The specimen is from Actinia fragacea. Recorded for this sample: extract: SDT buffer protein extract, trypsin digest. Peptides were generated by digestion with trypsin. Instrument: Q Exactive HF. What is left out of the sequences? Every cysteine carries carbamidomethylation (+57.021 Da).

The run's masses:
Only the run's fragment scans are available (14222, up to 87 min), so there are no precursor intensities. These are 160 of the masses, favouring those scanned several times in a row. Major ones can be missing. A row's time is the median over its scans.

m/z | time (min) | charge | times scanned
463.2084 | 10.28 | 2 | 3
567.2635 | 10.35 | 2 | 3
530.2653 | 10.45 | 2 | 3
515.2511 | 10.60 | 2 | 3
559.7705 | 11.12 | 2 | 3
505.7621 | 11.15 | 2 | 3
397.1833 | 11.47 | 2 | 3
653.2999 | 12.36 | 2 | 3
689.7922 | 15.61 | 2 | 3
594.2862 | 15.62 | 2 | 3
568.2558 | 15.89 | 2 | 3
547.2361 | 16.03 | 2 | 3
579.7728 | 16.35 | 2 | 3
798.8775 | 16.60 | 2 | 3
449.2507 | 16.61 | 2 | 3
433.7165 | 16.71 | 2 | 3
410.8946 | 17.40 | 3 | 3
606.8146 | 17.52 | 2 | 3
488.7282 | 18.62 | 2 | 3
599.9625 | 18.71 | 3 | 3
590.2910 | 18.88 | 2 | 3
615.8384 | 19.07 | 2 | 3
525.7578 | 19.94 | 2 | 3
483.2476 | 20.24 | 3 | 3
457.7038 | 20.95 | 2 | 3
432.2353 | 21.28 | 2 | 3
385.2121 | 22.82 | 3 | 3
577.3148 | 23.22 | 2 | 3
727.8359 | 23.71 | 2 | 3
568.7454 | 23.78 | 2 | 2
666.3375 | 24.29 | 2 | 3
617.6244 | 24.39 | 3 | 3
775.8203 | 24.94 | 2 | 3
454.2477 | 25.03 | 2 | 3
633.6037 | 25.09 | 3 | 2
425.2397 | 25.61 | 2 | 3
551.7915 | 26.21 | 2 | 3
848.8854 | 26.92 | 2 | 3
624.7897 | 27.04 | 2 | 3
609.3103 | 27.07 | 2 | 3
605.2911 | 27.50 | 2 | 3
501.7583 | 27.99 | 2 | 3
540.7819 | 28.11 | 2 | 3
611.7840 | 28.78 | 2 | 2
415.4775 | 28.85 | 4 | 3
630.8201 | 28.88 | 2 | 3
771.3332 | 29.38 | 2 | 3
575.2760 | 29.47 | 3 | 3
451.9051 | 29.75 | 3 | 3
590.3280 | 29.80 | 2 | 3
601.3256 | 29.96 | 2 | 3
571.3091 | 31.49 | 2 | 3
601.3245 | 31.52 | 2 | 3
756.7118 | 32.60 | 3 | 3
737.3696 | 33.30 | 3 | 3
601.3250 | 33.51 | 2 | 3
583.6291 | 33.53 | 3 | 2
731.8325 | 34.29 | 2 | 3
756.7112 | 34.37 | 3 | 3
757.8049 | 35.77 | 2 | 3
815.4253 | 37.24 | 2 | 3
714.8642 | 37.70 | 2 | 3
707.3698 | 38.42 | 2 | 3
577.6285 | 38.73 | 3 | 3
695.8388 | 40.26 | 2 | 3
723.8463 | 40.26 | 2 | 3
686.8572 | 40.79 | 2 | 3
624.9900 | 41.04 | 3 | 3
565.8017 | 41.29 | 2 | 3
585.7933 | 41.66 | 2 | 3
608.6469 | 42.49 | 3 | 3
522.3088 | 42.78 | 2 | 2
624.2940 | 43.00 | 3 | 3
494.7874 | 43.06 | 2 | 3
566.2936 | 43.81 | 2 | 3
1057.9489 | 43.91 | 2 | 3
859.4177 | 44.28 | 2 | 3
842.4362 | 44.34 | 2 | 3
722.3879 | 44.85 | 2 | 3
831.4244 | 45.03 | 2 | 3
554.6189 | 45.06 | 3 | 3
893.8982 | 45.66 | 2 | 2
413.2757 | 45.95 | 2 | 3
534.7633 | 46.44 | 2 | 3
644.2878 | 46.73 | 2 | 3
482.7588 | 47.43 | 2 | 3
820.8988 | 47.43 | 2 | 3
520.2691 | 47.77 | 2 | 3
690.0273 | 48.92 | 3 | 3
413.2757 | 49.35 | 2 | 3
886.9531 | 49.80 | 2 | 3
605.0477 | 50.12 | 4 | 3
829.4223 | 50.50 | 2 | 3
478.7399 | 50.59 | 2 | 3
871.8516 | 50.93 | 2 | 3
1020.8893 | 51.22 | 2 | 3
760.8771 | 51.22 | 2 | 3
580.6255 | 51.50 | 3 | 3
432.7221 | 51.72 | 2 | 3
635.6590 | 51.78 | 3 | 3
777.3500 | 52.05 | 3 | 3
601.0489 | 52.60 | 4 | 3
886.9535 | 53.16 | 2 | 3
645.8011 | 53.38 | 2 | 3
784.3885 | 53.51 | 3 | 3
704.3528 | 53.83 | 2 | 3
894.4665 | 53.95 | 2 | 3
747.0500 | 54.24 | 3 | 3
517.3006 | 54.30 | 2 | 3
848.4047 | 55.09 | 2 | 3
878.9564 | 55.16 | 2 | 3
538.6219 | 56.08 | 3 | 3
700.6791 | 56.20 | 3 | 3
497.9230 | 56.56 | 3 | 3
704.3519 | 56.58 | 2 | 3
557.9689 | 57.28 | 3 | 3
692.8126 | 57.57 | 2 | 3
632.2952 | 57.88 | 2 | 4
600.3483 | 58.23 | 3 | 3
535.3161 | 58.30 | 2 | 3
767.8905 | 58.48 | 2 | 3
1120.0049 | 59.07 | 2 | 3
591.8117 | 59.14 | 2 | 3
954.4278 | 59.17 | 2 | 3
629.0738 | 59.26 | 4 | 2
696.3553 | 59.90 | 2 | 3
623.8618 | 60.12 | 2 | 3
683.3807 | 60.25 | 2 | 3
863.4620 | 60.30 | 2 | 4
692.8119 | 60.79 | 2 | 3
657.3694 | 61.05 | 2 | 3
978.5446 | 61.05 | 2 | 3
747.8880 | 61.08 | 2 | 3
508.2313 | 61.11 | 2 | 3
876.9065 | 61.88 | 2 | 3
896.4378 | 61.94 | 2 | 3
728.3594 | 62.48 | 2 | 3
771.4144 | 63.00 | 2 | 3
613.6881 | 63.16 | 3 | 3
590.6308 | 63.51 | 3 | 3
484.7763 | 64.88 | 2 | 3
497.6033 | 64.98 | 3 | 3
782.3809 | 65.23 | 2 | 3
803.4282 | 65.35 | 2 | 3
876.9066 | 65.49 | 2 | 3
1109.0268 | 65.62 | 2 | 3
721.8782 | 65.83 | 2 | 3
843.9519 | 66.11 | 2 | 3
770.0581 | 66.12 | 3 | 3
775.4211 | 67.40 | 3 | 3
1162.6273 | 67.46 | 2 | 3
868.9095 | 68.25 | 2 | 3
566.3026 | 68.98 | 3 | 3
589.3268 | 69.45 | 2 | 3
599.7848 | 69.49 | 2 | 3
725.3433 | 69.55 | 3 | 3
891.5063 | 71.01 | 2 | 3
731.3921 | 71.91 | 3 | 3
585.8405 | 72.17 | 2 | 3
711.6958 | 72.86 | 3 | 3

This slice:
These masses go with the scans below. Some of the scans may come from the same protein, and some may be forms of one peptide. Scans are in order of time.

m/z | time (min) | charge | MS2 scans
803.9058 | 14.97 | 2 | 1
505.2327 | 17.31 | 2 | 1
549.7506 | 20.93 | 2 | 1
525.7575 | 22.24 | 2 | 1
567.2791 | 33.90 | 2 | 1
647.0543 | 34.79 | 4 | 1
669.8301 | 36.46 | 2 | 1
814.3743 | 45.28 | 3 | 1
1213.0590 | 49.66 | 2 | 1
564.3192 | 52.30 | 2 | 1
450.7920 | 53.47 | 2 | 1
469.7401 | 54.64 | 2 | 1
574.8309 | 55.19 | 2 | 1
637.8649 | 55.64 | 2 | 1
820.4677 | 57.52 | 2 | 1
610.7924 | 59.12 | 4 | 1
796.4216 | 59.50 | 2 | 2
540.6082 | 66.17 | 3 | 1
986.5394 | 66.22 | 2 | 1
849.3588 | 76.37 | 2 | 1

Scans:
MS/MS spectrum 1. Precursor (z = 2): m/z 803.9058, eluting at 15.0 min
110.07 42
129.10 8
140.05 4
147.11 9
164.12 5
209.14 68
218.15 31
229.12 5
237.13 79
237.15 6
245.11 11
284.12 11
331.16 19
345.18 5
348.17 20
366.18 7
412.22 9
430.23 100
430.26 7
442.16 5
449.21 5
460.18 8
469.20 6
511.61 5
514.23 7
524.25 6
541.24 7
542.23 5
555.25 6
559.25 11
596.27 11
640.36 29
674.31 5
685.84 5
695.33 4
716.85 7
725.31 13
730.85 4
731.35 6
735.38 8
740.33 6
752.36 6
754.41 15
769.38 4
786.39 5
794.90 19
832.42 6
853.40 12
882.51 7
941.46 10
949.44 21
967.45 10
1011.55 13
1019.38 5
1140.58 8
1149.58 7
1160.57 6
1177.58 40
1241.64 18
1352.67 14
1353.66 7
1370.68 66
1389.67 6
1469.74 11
Fragment assignments: y1+ at 147.11; y2+ at 218.15; y4+ at 430.23; y6+ at 640.36; y7+ at 754.41; y8+ at 882.51; y9+ at 1011.55; y10+ at 1140.58; y11+ at 1241.64; y12+ at 1370.68; y12++ at 685.84; y13+ at 1469.74; y13++ at 735.38; b2+ at 237.13; b3+ at 366.18; b5+ at 596.27; b6+ at 725.31; b7+ at 853.40; b8+ at 967.45; b10+ at 1177.58; b12+ at 1389.67; b12++ at 695.33; b13++ at 730.85; y1-H2O+ at 129.10; y4-H2O+ at 412.22; y12-H2O+ at 1352.67; y12-NH3+ at 1353.66; b3-H2O+ at 348.17; b4-H2O+ at 449.21; b8-H2O+ at 949.44; b10-NH3+ at 1160.57; a2+ at 209.14; precursor-H2O++ at 794.90; int VE at 229.12; int PDA at 284.12; imm(H) at 110.07; b13++ iso1 at 731.35
Putative peptide: HVETEEKNPLPDAK (0.99)

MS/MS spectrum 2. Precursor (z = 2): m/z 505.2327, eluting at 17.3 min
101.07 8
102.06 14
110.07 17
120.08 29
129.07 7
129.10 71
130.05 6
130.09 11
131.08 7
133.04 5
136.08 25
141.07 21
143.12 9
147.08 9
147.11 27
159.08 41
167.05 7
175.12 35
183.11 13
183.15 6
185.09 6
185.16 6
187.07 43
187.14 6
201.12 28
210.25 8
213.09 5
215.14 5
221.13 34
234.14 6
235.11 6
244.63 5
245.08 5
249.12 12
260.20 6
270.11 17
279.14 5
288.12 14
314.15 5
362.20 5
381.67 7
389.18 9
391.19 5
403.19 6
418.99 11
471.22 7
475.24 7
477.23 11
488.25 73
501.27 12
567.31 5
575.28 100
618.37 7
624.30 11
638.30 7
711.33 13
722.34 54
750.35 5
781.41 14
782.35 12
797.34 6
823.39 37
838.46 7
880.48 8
Fragment assignments: y1+ at 175.12; y3+ at 391.19; y4+ at 488.25; y4++ at 244.63; y5+ at 575.28; y6+ at 722.34; y7+ at 823.39; b2+ at 187.07; b3+ at 288.12; y4-NH3+ at 471.22; y5-H2O++ at 279.14; y7-H2O++ at 403.19; b3-H2O+ at 270.11; a2+ at 159.08; int SP at 185.09; int TF-CO at 221.13; int FS at 235.11; int TF at 249.12; imm(E) at 102.06; imm(F) at 120.08
Putative peptide: GETFSPSER (0.99)

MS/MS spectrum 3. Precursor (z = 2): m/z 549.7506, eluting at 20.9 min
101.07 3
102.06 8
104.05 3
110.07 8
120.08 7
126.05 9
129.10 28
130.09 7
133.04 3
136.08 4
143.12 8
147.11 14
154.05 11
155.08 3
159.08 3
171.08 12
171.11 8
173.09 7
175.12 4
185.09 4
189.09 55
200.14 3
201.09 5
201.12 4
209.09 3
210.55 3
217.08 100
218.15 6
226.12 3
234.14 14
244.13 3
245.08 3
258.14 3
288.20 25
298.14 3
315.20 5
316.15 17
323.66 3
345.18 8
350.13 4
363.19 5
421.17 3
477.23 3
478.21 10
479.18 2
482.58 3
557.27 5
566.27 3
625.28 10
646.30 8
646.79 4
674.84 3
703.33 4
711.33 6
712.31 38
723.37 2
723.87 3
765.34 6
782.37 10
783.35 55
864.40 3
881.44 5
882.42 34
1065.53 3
Fragment assignments: y1+ at 147.11; y2+ at 234.14; y3+ at 363.19; y4+ at 478.21; y5+ at 625.28; y6+ at 712.31; y7+ at 783.35; y8+ at 882.42; b2+ at 217.08; b3+ at 316.15; y1-H2O+ at 129.10; y1-NH3+ at 130.09; y3-H2O+ at 345.18; y7-H2O+ at 765.34; y8-H2O+ at 864.40; b3-H2O+ at 298.14; a2+ at 189.09; int VA-CO at 143.12; int AS at 159.08; int VA at 171.11; int DQ[Deamidated] at 245.08; int VAS at 258.14; int SFD at 350.13; int ASFD at 421.17; int SFDQ[Deamidated] at 479.18; imm(E) at 102.06; imm(F) at 120.08
Putative peptide: SEVASFDQ[Deamidated]SK (0.99)

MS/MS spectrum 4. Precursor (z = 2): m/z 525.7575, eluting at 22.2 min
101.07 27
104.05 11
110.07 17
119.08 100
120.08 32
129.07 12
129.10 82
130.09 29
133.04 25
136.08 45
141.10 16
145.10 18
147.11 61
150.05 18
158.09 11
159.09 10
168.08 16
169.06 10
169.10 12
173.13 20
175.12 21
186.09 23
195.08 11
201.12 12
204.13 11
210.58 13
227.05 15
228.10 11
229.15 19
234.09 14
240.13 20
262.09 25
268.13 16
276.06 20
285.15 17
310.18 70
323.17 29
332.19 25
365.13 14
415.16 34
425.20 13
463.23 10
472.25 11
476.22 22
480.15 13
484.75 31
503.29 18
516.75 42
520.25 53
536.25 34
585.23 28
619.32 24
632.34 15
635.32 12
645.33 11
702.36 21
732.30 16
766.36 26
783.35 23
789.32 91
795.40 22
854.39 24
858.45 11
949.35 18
Fragment assignments: y1+ at 147.11; y2+ at 204.13; y7+ at 783.35; y8+ at 854.39; y9++ at 476.22; b6+ at 645.33; y1-H2O+ at 129.10; y1-NH3+ at 130.09; precursor-H2O++ at 516.75; imm(F) at 120.08
Putative peptide: VPAFETSDGK (0.90)

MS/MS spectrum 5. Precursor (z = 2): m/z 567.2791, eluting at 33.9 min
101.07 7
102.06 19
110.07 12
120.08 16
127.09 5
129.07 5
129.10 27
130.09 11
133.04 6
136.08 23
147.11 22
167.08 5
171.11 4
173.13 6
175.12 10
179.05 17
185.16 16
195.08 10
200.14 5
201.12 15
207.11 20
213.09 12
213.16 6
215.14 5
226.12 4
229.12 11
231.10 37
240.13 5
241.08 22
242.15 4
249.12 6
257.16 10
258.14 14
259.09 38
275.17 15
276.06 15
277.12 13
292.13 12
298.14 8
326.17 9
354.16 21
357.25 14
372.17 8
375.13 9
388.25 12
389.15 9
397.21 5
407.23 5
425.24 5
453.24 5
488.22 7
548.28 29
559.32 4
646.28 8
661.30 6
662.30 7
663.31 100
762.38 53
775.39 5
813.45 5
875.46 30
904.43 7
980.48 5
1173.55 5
Fragment assignments: y1+ at 147.11; y2+ at 275.17; y3+ at 388.25; y4+ at 548.28; y5+ at 663.31; y6+ at 762.38; y7+ at 875.46; b2+ at 259.09; b3+ at 372.17; y1-H2O+ at 129.10; y1-NH3+ at 130.09; y2-H2O+ at 257.16; y2-NH3+ at 258.14; y5-NH3+ at 646.28; b2-H2O+ at 241.08; b3-H2O+ at 354.16; b4-H2O+ at 453.24; a1+ at 102.06; a2+ at 231.10; int LV-CO at 185.16; int LV at 213.16; int LQ at 242.15; int DC at 276.06; int VDC at 375.13; int DCL at 389.15; int LVDC at 488.22; imm(Q) at 101.07; imm(C(cam)) at 133.04
Putative peptide: EELVDCLQK (0.99)

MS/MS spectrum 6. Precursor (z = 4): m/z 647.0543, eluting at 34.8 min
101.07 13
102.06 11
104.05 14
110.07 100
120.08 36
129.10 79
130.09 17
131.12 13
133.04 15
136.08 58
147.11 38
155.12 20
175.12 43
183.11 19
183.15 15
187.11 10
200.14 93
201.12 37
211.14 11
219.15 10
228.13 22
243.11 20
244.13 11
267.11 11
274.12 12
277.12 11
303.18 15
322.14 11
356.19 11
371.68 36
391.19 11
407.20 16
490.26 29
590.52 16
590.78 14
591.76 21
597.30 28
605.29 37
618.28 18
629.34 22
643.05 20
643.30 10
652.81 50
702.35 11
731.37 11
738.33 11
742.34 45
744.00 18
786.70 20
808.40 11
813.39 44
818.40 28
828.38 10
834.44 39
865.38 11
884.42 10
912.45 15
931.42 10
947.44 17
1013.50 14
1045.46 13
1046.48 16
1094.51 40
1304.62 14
Fragment assignments: y1+ at 175.12; y3+ at 391.19; y4+ at 490.26; y5+ at 605.29; y6+ at 742.34; y6++ at 371.68; y7+ at 813.39; y7++ at 407.20; y8+ at 912.45; y9+ at 1013.50; y12+ at 1304.62; y12++ at 652.81; y13++ at 702.35; y20+++ at 744.00; y21+++ at 786.70; b2+ at 228.13; b8+ at 931.42; b9+ at 1045.46; b10++ at 591.76; y16-H2O++ at 884.42; b15-H2O++ at 828.38; a2+ at 200.14; int TV-H2O at 183.11; int VS at 187.11; int TV at 201.12; int GYT at 322.14; imm(E) at 102.06; imm(M) at 104.05; imm(H) at 110.07; imm(Y) at 136.08
Putative peptide: NIKEEDAMNHVAGYTVAHDVSER (0.99)

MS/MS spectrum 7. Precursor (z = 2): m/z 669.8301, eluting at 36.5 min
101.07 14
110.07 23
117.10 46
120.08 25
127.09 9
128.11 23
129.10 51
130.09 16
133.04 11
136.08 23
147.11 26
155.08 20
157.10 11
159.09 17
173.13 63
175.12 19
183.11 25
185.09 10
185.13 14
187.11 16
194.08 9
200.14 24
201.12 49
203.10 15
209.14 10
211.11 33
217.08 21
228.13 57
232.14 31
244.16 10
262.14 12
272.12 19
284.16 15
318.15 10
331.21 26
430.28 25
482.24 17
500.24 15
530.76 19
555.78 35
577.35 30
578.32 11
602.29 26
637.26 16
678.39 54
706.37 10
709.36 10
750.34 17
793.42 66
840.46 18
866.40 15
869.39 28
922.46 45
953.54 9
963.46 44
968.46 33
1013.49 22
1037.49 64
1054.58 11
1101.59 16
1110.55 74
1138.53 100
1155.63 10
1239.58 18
Fragment assignments: y1+ at 175.12; y2+ at 232.14; y3+ at 331.21; y4+ at 430.28; y5+ at 577.35; y6+ at 678.39; y7+ at 793.42; y8+ at 922.46; y9+ at 1037.49; y10+ at 1138.53; y11+ at 1239.58; b2+ at 201.12; b2-H2O+ at 183.11; b3-H2O+ at 284.16; a2+ at 173.13; imm(F) at 120.08
Putative peptide: VTTDEDTFVVGR (0.99)

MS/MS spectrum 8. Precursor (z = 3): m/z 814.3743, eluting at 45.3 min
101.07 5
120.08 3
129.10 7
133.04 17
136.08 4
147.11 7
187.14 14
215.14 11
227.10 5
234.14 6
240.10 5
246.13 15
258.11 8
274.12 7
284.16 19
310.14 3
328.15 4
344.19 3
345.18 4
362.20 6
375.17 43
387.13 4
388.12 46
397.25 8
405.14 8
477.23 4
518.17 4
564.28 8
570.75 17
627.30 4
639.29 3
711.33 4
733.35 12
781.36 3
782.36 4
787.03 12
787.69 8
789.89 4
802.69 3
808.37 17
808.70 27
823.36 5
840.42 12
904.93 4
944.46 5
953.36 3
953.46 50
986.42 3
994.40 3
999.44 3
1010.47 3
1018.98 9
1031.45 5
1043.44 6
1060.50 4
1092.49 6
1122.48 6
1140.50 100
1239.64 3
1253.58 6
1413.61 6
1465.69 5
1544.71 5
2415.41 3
Fragment assignments: y1+ at 147.11; y2+ at 234.14; y3+ at 362.20; y4+ at 477.23; y6+ at 711.33; y7+ at 782.36; y9+ at 1010.47; y11++ at 627.30; y13+ at 1465.69; y13++ at 733.35; y14++ at 789.89; y15++ at 840.42; y16++ at 904.93; y17++ at 953.46; y18++ at 1018.98; y19++ at 1092.49; b2+ at 258.11; b3+ at 405.14; y1-H2O+ at 129.10; y3-H2O+ at 344.19; y3-NH3+ at 345.18; y17-H2O++ at 944.46; y19-CH4SO++ at 1060.50; b2-H2O+ at 240.10; b3-H2O+ at 387.13; b3-NH3+ at 388.12; b4-H2O+ at 518.17; b12-H2O+ at 1413.61; b18-H2O++ at 1031.45; a1+ at 101.07; precursor-H2O+++ at 808.37; precursor-NH3+++ at 808.70; int TL-CO at 187.14; int TL at 215.14; int PE at 227.10; int PET-H2O at 310.14; int PET at 328.15; imm(F) at 120.08
Putative peptide: QEM[Oxidation]MPETLPDRSEVASFDQSK (0.99)

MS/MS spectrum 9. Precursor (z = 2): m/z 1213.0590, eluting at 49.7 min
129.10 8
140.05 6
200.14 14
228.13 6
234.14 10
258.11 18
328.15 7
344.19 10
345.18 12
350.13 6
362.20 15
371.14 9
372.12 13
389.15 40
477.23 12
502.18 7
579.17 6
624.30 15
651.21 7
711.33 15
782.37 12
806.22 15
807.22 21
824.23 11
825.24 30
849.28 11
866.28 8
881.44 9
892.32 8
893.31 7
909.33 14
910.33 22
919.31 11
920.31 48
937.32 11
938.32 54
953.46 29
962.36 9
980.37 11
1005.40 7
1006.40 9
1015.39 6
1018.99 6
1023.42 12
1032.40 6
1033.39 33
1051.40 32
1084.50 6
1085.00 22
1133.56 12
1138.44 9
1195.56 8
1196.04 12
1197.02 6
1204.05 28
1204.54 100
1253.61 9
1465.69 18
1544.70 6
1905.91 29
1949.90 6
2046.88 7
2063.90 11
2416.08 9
Compared with scan 8, this peptide measures about 16.00 Da lighter. Shared peaks include scan 8's y2+, y3+, y4+, y6+, y7+, y13+, y17++ and y18++. Shifted by that mass, divided by the ion's charge: scan 8's b3+ to 389.15, y19++ to 1084.50.
Fragment assignments: y2+ at 234.14; y3+ at 362.20; y4+ at 477.23; y5+ at 624.30; y6+ at 711.33; y7+ at 782.37; y8+ at 881.44; y11+ at 1253.61; y13+ at 1465.69; y17+ at 1905.91; y17++ at 953.46; y18++ at 1018.99; y19++ at 1084.50; b2+ at 258.11; b3+ at 389.15; b18+ at 2063.90; y1-H2O+ at 129.10; y3-H2O+ at 344.19; y3-NH3+ at 345.18; b3-H2O+ at 371.14; b3-NH3+ at 372.12; b4-H2O+ at 502.18; b18-NH3+ at 2046.88; precursor-H2O++ at 1204.05; precursor-NH3++ at 1204.54; int PET at 328.15; int SFD at 350.13
Putative peptide: QEMMPETLPDRSEVASFDQSK (0.99)

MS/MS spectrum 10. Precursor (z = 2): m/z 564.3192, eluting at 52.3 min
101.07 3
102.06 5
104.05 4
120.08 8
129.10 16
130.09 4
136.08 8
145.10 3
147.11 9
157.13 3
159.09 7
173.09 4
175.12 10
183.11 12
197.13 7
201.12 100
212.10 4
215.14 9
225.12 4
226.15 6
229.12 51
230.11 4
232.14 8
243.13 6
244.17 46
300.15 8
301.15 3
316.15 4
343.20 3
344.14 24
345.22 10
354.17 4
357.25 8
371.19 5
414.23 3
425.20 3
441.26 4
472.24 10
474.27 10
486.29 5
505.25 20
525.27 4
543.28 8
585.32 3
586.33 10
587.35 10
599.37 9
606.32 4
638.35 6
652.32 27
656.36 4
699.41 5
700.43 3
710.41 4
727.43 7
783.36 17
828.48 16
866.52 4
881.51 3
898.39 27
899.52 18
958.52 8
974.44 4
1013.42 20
Fragment assignments: y1+ at 147.11; y2+ at 244.17; y3+ at 357.25; y4+ at 486.29; y5+ at 599.37; y6+ at 727.43; y7+ at 828.48; y8+ at 899.52; b2+ at 229.12; b3+ at 300.15; y1-H2O+ at 129.10; y1-NH3+ at 130.09; y2-H2O+ at 226.15; y6-NH3+ at 710.41; y8-H2O+ at 881.51; y8-H2O++ at 441.26; a2+ at 201.12; int AT-CO at 145.10; int AT at 173.09; int TQ-H2O at 212.10; int LE-CO at 215.14; int LE-H2O at 225.12; int TQ at 230.11; int LE at 243.13; int ATQ at 301.15; int TQL at 343.20; int QLE at 371.19; int LATQ at 414.23; int TQLE at 472.24; imm(Q) at 101.07; imm(E) at 102.06
Putative peptide: DLATQLEIPK (0.99)

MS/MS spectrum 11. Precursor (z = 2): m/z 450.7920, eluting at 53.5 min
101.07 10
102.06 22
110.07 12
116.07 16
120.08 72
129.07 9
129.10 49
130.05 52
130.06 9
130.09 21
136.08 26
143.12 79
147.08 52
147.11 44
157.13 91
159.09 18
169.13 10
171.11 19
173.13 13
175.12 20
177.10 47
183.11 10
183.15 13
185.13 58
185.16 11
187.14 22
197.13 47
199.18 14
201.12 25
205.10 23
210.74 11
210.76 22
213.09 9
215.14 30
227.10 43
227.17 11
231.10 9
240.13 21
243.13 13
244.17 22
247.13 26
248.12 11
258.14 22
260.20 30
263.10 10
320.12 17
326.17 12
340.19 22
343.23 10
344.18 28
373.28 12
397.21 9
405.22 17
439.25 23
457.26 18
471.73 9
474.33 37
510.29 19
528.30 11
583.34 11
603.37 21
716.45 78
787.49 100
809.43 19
Fragment assignments: y1+ at 147.11; y2+ at 260.20; y3+ at 373.28; y4+ at 474.33; y5+ at 603.37; y6+ at 716.45; y7+ at 787.49; b2+ at 185.13; b5+ at 528.30; y1-H2O+ at 129.10; y1-NH3+ at 130.09; b5-H2O+ at 510.29; a2+ at 157.13; int LET-H2O at 326.17; int LET at 344.18; int LETL at 457.26; imm(E) at 102.06
Putative peptide: IALETLLK (0.99)

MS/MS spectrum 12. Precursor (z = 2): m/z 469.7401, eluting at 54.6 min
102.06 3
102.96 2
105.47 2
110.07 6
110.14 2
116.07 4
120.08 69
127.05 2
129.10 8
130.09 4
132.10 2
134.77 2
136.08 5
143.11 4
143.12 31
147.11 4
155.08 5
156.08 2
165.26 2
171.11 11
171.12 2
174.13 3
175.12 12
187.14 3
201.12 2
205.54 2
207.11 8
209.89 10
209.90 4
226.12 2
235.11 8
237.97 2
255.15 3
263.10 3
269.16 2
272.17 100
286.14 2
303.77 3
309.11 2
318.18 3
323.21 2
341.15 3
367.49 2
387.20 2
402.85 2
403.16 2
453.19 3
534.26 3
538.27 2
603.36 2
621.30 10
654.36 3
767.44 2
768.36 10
Fragment assignments: y1+ at 175.12; y2+ at 272.17; y3+ at 387.20; y4+ at 534.26; y5+ at 621.30; y6+ at 768.36; b2+ at 171.11; b3+ at 318.18; y2-NH3+ at 255.15; a2+ at 143.12; int FS-CO at 207.11; int FS at 235.11; int FD at 263.10; imm(F) at 120.08
Putative peptide: GLFSFDPR (0.99)

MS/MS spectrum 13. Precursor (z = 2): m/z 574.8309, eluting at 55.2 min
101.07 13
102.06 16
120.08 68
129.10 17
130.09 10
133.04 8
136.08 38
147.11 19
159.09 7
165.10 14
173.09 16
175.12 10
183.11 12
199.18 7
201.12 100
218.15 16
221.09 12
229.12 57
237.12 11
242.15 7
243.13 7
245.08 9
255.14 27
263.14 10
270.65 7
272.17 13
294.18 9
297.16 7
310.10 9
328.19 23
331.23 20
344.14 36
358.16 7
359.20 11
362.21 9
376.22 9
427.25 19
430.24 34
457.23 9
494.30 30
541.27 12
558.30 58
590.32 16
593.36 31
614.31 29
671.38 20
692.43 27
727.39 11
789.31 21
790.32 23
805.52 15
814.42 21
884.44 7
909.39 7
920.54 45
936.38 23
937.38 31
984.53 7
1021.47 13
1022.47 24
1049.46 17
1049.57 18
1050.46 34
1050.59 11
Fragment assignments: y1+ at 147.11; y2+ at 218.15; y3+ at 331.23; y4+ at 494.30; y5+ at 593.36; y6+ at 692.43; y7+ at 805.52; y8+ at 920.54; b2+ at 229.12; b3+ at 344.14; b4+ at 457.23; y1-H2O+ at 129.10; y1-NH3+ at 130.09; a2+ at 201.12; int DLV at 328.19; int EDL at 358.16; int VVY at 362.21; int VYL at 376.22; int DLVV at 427.25; imm(E) at 102.06; imm(Y) at 136.08
Putative peptide: VEDLVVYLAK (0.99)

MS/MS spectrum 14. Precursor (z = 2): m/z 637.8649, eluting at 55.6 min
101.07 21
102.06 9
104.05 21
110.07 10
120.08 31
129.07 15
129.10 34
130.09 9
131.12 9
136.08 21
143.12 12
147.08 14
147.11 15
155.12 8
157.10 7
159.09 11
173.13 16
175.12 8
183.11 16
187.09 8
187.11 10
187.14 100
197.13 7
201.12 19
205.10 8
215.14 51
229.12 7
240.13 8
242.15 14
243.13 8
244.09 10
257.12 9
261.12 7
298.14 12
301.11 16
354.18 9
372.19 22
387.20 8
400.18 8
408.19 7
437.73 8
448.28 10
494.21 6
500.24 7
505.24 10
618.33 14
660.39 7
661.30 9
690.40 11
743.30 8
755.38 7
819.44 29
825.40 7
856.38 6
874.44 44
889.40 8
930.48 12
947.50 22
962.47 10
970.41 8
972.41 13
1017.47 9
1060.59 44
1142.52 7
Fragment assignments: y1+ at 147.11; y4+ at 448.28; y6+ at 690.40; y7+ at 819.44; y8+ at 947.50; y9+ at 1060.59; b2+ at 215.14; y1-H2O+ at 129.10; y1-NH3+ at 130.09; y8-NH3+ at 930.48; b2-H2O+ at 197.13; a2+ at 187.14; int LQEE at 500.24; imm(Q) at 101.07; imm(E) at 102.06
Putative peptide: TILQEELSTLK (0.99)

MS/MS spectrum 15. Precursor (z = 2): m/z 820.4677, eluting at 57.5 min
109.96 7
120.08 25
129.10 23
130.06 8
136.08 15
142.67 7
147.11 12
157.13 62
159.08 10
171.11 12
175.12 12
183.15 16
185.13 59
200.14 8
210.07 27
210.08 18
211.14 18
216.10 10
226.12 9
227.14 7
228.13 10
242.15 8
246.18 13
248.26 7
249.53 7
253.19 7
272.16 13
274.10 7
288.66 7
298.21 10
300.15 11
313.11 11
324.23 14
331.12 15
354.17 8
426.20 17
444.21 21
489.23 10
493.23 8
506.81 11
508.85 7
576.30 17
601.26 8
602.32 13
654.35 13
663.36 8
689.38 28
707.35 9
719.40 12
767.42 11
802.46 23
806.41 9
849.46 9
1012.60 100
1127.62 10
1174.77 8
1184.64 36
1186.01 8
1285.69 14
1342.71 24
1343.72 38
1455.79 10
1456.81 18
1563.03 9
Fragment assignments: y1+ at 147.11; y2+ at 246.18; y5+ at 576.30; y6+ at 689.38; y7+ at 802.46; y9+ at 1012.60; y9++ at 506.81; y10+ at 1127.62; y11+ at 1184.64; y12+ at 1285.69; y13+ at 1342.71; y14+ at 1455.79; b2+ at 185.13; b3+ at 298.21; y1-H2O+ at 129.10; y14-H2O++ at 719.40; a2+ at 157.13; int GT at 159.08; int IG at 171.11; int PI-CO at 183.15; int LN-CO at 200.14; int PI at 211.14; int GTG at 216.10; int LN at 228.13; int IGT at 272.16; int TGD at 274.10; int NSE-H2O at 313.11; int PII at 324.23; int NSE at 331.12; int LNSE at 444.21; y13+ iso1 at 1343.72
Putative peptide: AIIGTGDPIILNSEVK (0.99)

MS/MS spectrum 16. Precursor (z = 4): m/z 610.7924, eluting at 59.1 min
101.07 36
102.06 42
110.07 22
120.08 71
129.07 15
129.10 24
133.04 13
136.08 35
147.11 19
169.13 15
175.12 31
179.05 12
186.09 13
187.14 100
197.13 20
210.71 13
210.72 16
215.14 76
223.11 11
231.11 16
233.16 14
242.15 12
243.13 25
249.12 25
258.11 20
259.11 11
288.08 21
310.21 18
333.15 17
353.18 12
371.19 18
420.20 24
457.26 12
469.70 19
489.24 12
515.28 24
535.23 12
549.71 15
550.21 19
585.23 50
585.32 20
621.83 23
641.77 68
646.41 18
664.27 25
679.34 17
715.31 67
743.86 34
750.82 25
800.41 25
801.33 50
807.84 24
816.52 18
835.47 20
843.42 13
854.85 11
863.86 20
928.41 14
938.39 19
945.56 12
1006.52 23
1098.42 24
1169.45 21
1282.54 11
Fragment assignments: y1+ at 175.12; y3+ at 420.20; y4+ at 535.23; y5+ at 664.27; y6+ at 801.33; y7+ at 938.39; y7++ at 469.70; y8+ at 1098.42; y8++ at 549.71; y9+ at 1169.45; y9++ at 585.23; y10+ at 1282.54; y10++ at 641.77; y11++ at 715.31; y12++ at 750.82; y13++ at 807.84; y15++ at 928.41; b2+ at 215.14; b4+ at 457.26; b5+ at 585.32; b2-H2O+ at 197.13; b3-H2O+ at 310.21; a2+ at 187.14; int NA at 186.09; int QL at 242.15; int IE at 243.13; int EQ at 258.11; int NAF at 333.15; int IEQ-H2O at 353.18; int IEQ at 371.19; imm(Q) at 101.07; imm(E) at 102.06; imm(H) at 110.07; imm(F) at 120.08; imm(C(cam)) at 133.04; y8++ iso1 at 550.21
Putative peptide: LTIEQLQNAFLACHHEDMNR (0.99)

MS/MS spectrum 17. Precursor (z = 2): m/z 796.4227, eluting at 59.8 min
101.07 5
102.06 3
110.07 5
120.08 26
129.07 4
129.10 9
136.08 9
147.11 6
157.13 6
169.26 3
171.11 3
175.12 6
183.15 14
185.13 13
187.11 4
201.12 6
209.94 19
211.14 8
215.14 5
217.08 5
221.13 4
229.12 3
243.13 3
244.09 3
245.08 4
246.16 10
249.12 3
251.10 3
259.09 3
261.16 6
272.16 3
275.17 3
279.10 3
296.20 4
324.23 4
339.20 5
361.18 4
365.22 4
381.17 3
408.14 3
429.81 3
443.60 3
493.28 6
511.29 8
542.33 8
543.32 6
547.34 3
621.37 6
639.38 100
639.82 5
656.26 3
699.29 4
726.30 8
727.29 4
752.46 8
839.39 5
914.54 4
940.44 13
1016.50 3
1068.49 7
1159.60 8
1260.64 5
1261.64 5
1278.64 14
Fragment assignments: y1+ at 147.11; y2+ at 275.17; y5+ at 542.33; y6+ at 639.38; y7+ at 752.46; y10+ at 1159.60; y11+ at 1260.64; b2+ at 185.13; y1-H2O+ at 129.10; a2+ at 157.13; int GL at 171.11; int IP-CO at 183.15; int IP at 211.14; int TD at 217.08; int FT-CO at 221.13; int DE at 245.08; int FT at 249.12; int IPPG at 365.22; int DEY at 408.14; int PPGLQ at 493.28; imm(Q) at 101.07; imm(E) at 102.06; imm(F) at 120.08; imm(Y) at 136.08; y11+ iso1 at 1261.64
Putative peptide: IAFTDEYIPPGLQK (0.99)

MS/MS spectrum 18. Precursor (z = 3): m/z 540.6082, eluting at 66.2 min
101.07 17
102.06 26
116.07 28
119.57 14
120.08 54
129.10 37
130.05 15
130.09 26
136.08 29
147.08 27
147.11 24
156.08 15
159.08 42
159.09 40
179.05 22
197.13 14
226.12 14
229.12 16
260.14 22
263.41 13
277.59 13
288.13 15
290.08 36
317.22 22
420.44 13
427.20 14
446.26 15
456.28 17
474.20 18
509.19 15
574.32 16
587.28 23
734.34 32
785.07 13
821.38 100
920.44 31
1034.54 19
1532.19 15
Fragment assignments: y1+ at 147.11; y3+ at 317.22; y4+ at 446.26; y5+ at 574.32; y6+ at 734.34; y7+ at 821.38; y8+ at 920.44; b4+ at 474.20; b5+ at 587.28; y1-H2O+ at 129.10; y1-NH3+ at 130.09; a2+ at 159.08; int TW-CO at 260.14; int TW at 288.13; imm(Q) at 101.07; imm(E) at 102.06; imm(W) at 159.09
Putative peptide: DATWLLVSCQEGLK (0.99)

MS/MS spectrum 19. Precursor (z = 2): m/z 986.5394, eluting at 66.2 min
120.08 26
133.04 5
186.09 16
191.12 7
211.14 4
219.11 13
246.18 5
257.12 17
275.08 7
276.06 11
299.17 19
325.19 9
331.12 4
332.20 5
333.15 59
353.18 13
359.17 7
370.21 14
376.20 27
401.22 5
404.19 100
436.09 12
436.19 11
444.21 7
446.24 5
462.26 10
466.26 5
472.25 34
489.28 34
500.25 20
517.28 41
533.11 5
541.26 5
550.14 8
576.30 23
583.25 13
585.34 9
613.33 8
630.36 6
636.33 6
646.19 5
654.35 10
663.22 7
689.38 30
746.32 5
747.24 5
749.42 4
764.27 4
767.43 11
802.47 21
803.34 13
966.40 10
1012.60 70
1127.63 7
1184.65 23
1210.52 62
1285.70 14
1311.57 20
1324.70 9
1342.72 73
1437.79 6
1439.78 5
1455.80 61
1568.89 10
Relative to scan 15, this peptide measures about 332.14 Da heavier. Shared peaks include that scan's y6+, y7+, y9+, y10+, y11+, y12+, y13+ and y14+. Moved by the same mass: scan 15's b2+ to 517.28 (b5+ here), b3+ to 630.36 (b6+ here).
Fragment assignments: y2+ at 246.18; y4+ at 462.26; y5+ at 576.30; y6+ at 689.38; y7+ at 802.47; y9+ at 1012.60; y10+ at 1127.63; y11+ at 1184.65; y12+ at 1285.70; y13+ at 1342.72; y14+ at 1455.80; y15+ at 1568.89; b2+ at 219.11; b3+ at 333.15; b4+ at 404.19; b5+ at 517.28; b6+ at 630.36; y13-H2O+ at 1324.70; y14-H2O+ at 1437.79; b5-NH3+ at 500.25; b6-NH3+ at 613.33; a2+ at 191.12; a4+ at 376.20; a5+ at 489.28; int AN at 186.09; int PI at 211.14; int ANA at 257.12; int NAI at 299.17; int NSE at 331.12; int ANAI at 370.21; int LNSE at 444.21; imm(F) at 120.08
Putative peptide: FANAIIGTGDPIILNSEVK (0.99)

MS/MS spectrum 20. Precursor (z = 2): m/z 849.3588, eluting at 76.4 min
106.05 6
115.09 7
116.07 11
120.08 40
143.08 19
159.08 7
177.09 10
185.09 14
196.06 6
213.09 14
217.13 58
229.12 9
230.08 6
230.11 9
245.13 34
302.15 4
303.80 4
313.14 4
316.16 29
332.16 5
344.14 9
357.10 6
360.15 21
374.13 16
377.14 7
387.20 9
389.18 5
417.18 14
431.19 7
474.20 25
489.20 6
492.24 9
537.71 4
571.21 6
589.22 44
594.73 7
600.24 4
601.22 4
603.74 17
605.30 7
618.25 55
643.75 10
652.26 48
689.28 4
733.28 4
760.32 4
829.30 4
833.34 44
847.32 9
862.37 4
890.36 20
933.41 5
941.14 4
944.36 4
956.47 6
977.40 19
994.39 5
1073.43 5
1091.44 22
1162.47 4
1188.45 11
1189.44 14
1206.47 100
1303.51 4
Fragment assignments: y1+ at 106.05; y2+ at 177.09; y5+ at 492.24; b2+ at 213.09; b3+ at 360.15; b4+ at 417.18; b5+ at 474.20; b6+ at 589.22; b8+ at 833.34; b9+ at 890.36; b10+ at 977.40; b11+ at 1091.44; b12+ at 1206.47; b13+ at 1303.51; y2-H2O+ at 159.08; y3-H2O+ at 230.11; b6-H2O+ at 571.21; b11-H2O+ at 1073.43; b12-H2O+ at 1188.45; b12-NH3+ at 1189.44; a2+ at 185.09; a3+ at 332.16; a4+ at 389.18; a9+ at 862.37; int AA-CO at 115.09; int AA at 143.08; int PF-CO at 217.13; int ND at 230.08; int PF at 245.13; int PFG at 302.15; int PFA at 316.16; int GSND at 374.13; int FGGD at 377.14; int PFAA at 387.20; int DPFA at 431.19; int PFGSND at 618.25; imm(F) at 120.08
Putative peptide: DPFGGDPFGSNDPFAAS (0.98)

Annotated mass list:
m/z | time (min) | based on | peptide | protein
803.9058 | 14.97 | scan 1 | HVETEEKNPLPDAK | Microtubule-associated protein futsch-like (A0A6P8ICI1)
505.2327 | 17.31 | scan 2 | GETFSPSER | Uncharacterized protein LOC116294664 isoform X1 (A0A6P8HZX9)
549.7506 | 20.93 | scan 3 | SEVASFDQ[Deamidated]SK | Microtubule-associated protein futsch-like (A0A6P8ICI1)
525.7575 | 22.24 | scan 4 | VPAFETSDGK | Elongation factor 1-gamma (A0A6P8HTP2)
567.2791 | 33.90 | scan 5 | EELVDCLQK | Uncharacterized protein LOC116288555 isoform X2 (A0A6P8HF24)
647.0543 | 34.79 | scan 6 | NIKEEDAMNHVAGYTVAHDVSER | Fumarylacetoacetate hydrolase domain-containing protein 2-like (A0A6P8IKK9)
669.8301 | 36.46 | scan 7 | VTTDEDTFVVGR | Uncharacterized protein LOC116294664 isoform X1 (A0A6P8HZX9)
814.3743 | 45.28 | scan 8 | QEM[Oxidation]MPETLPDRSEVASFDQSK | Microtubule-associated protein futsch-like (A0A6P8ICI1)
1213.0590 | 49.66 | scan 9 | QEMMPETLPDRSEVASFDQSK | Microtubule-associated protein futsch-like (A0A6P8ICI1)
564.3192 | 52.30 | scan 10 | DLATQLEIPK | Uncharacterized protein LOC116294664 isoform X1 (A0A6P8HZX9)
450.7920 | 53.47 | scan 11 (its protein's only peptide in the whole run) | IALETLLK | Uncharacterized protein LOC116287814 (A0A6P8HCH0) (rests on one peptide)
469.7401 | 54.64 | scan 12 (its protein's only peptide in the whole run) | GLFSFDPR | Intersectin-1-like isoform X1 (A0A6P8HF09) (rests on one peptide)
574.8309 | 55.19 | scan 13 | VEDLVVYLAK | Uncharacterized protein LOC116294664 isoform X1 (A0A6P8HZX9)
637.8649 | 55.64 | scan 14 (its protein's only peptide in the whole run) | TILQEELSTLK | GRIP and coiled-coil domain-containing protein 2-like isoform X1 (A0A6P8INM4) (rests on one peptide)
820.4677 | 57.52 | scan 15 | AIIGTGDPIILNSEVK | Fumarylacetoacetate hydrolase domain-containing protein 2-like (A0A6P8IKK9)
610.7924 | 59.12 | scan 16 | LTIEQLQNAFLACHHEDMNR | Uncharacterized protein LOC116294664 isoform X1 (A0A6P8HZX9)
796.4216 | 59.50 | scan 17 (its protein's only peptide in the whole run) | IAFTDEYIPPGLQK | Uncharacterized protein LOC116307564 (A0A6P8J792) (rests on one peptide)
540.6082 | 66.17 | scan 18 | DATWLLVSCQEGLK | Uncharacterized protein LOC116294664 isoform X1 (A0A6P8HZX9)
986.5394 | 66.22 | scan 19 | FANAIIGTGDPIILNSEVK | Fumarylacetoacetate hydrolase domain-containing protein 2-like (A0A6P8IKK9)
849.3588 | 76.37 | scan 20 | DPFGGDPFGSNDPFAAS | Epidermal growth factor receptor substrate 15-like 1 isoform X1 (A0A6P8J4M2)

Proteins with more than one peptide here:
- Scans 1, 3, 8 and 9: 3 peptides of Microtubule-associated protein futsch-like (LOC116298974, A0A6P8ICI1, Actinia tenebrosa). These scans cover residues 267-287 and 326-339 of its 348 residues.
- Scans 2, 7, 10, 13, 16 and 18: 6 peptides of Uncharacterized protein LOC116294664 isoform X1 (LOC116294664, A0A6P8HZX9, Actinia tenebrosa). These scans cover residues 111-124, 171-182, 351-359, 371-390, 433-442 and 576-585 of its 626 residues.
- Scans 6, 15 and 19: 3 peptides of Fumarylacetoacetate hydrolase domain-containing protein 2-like (LOC116302201, A0A6P8IKK9, Actinia tenebrosa). These scans cover residues 108-126 and 144-166 of its 288 residues.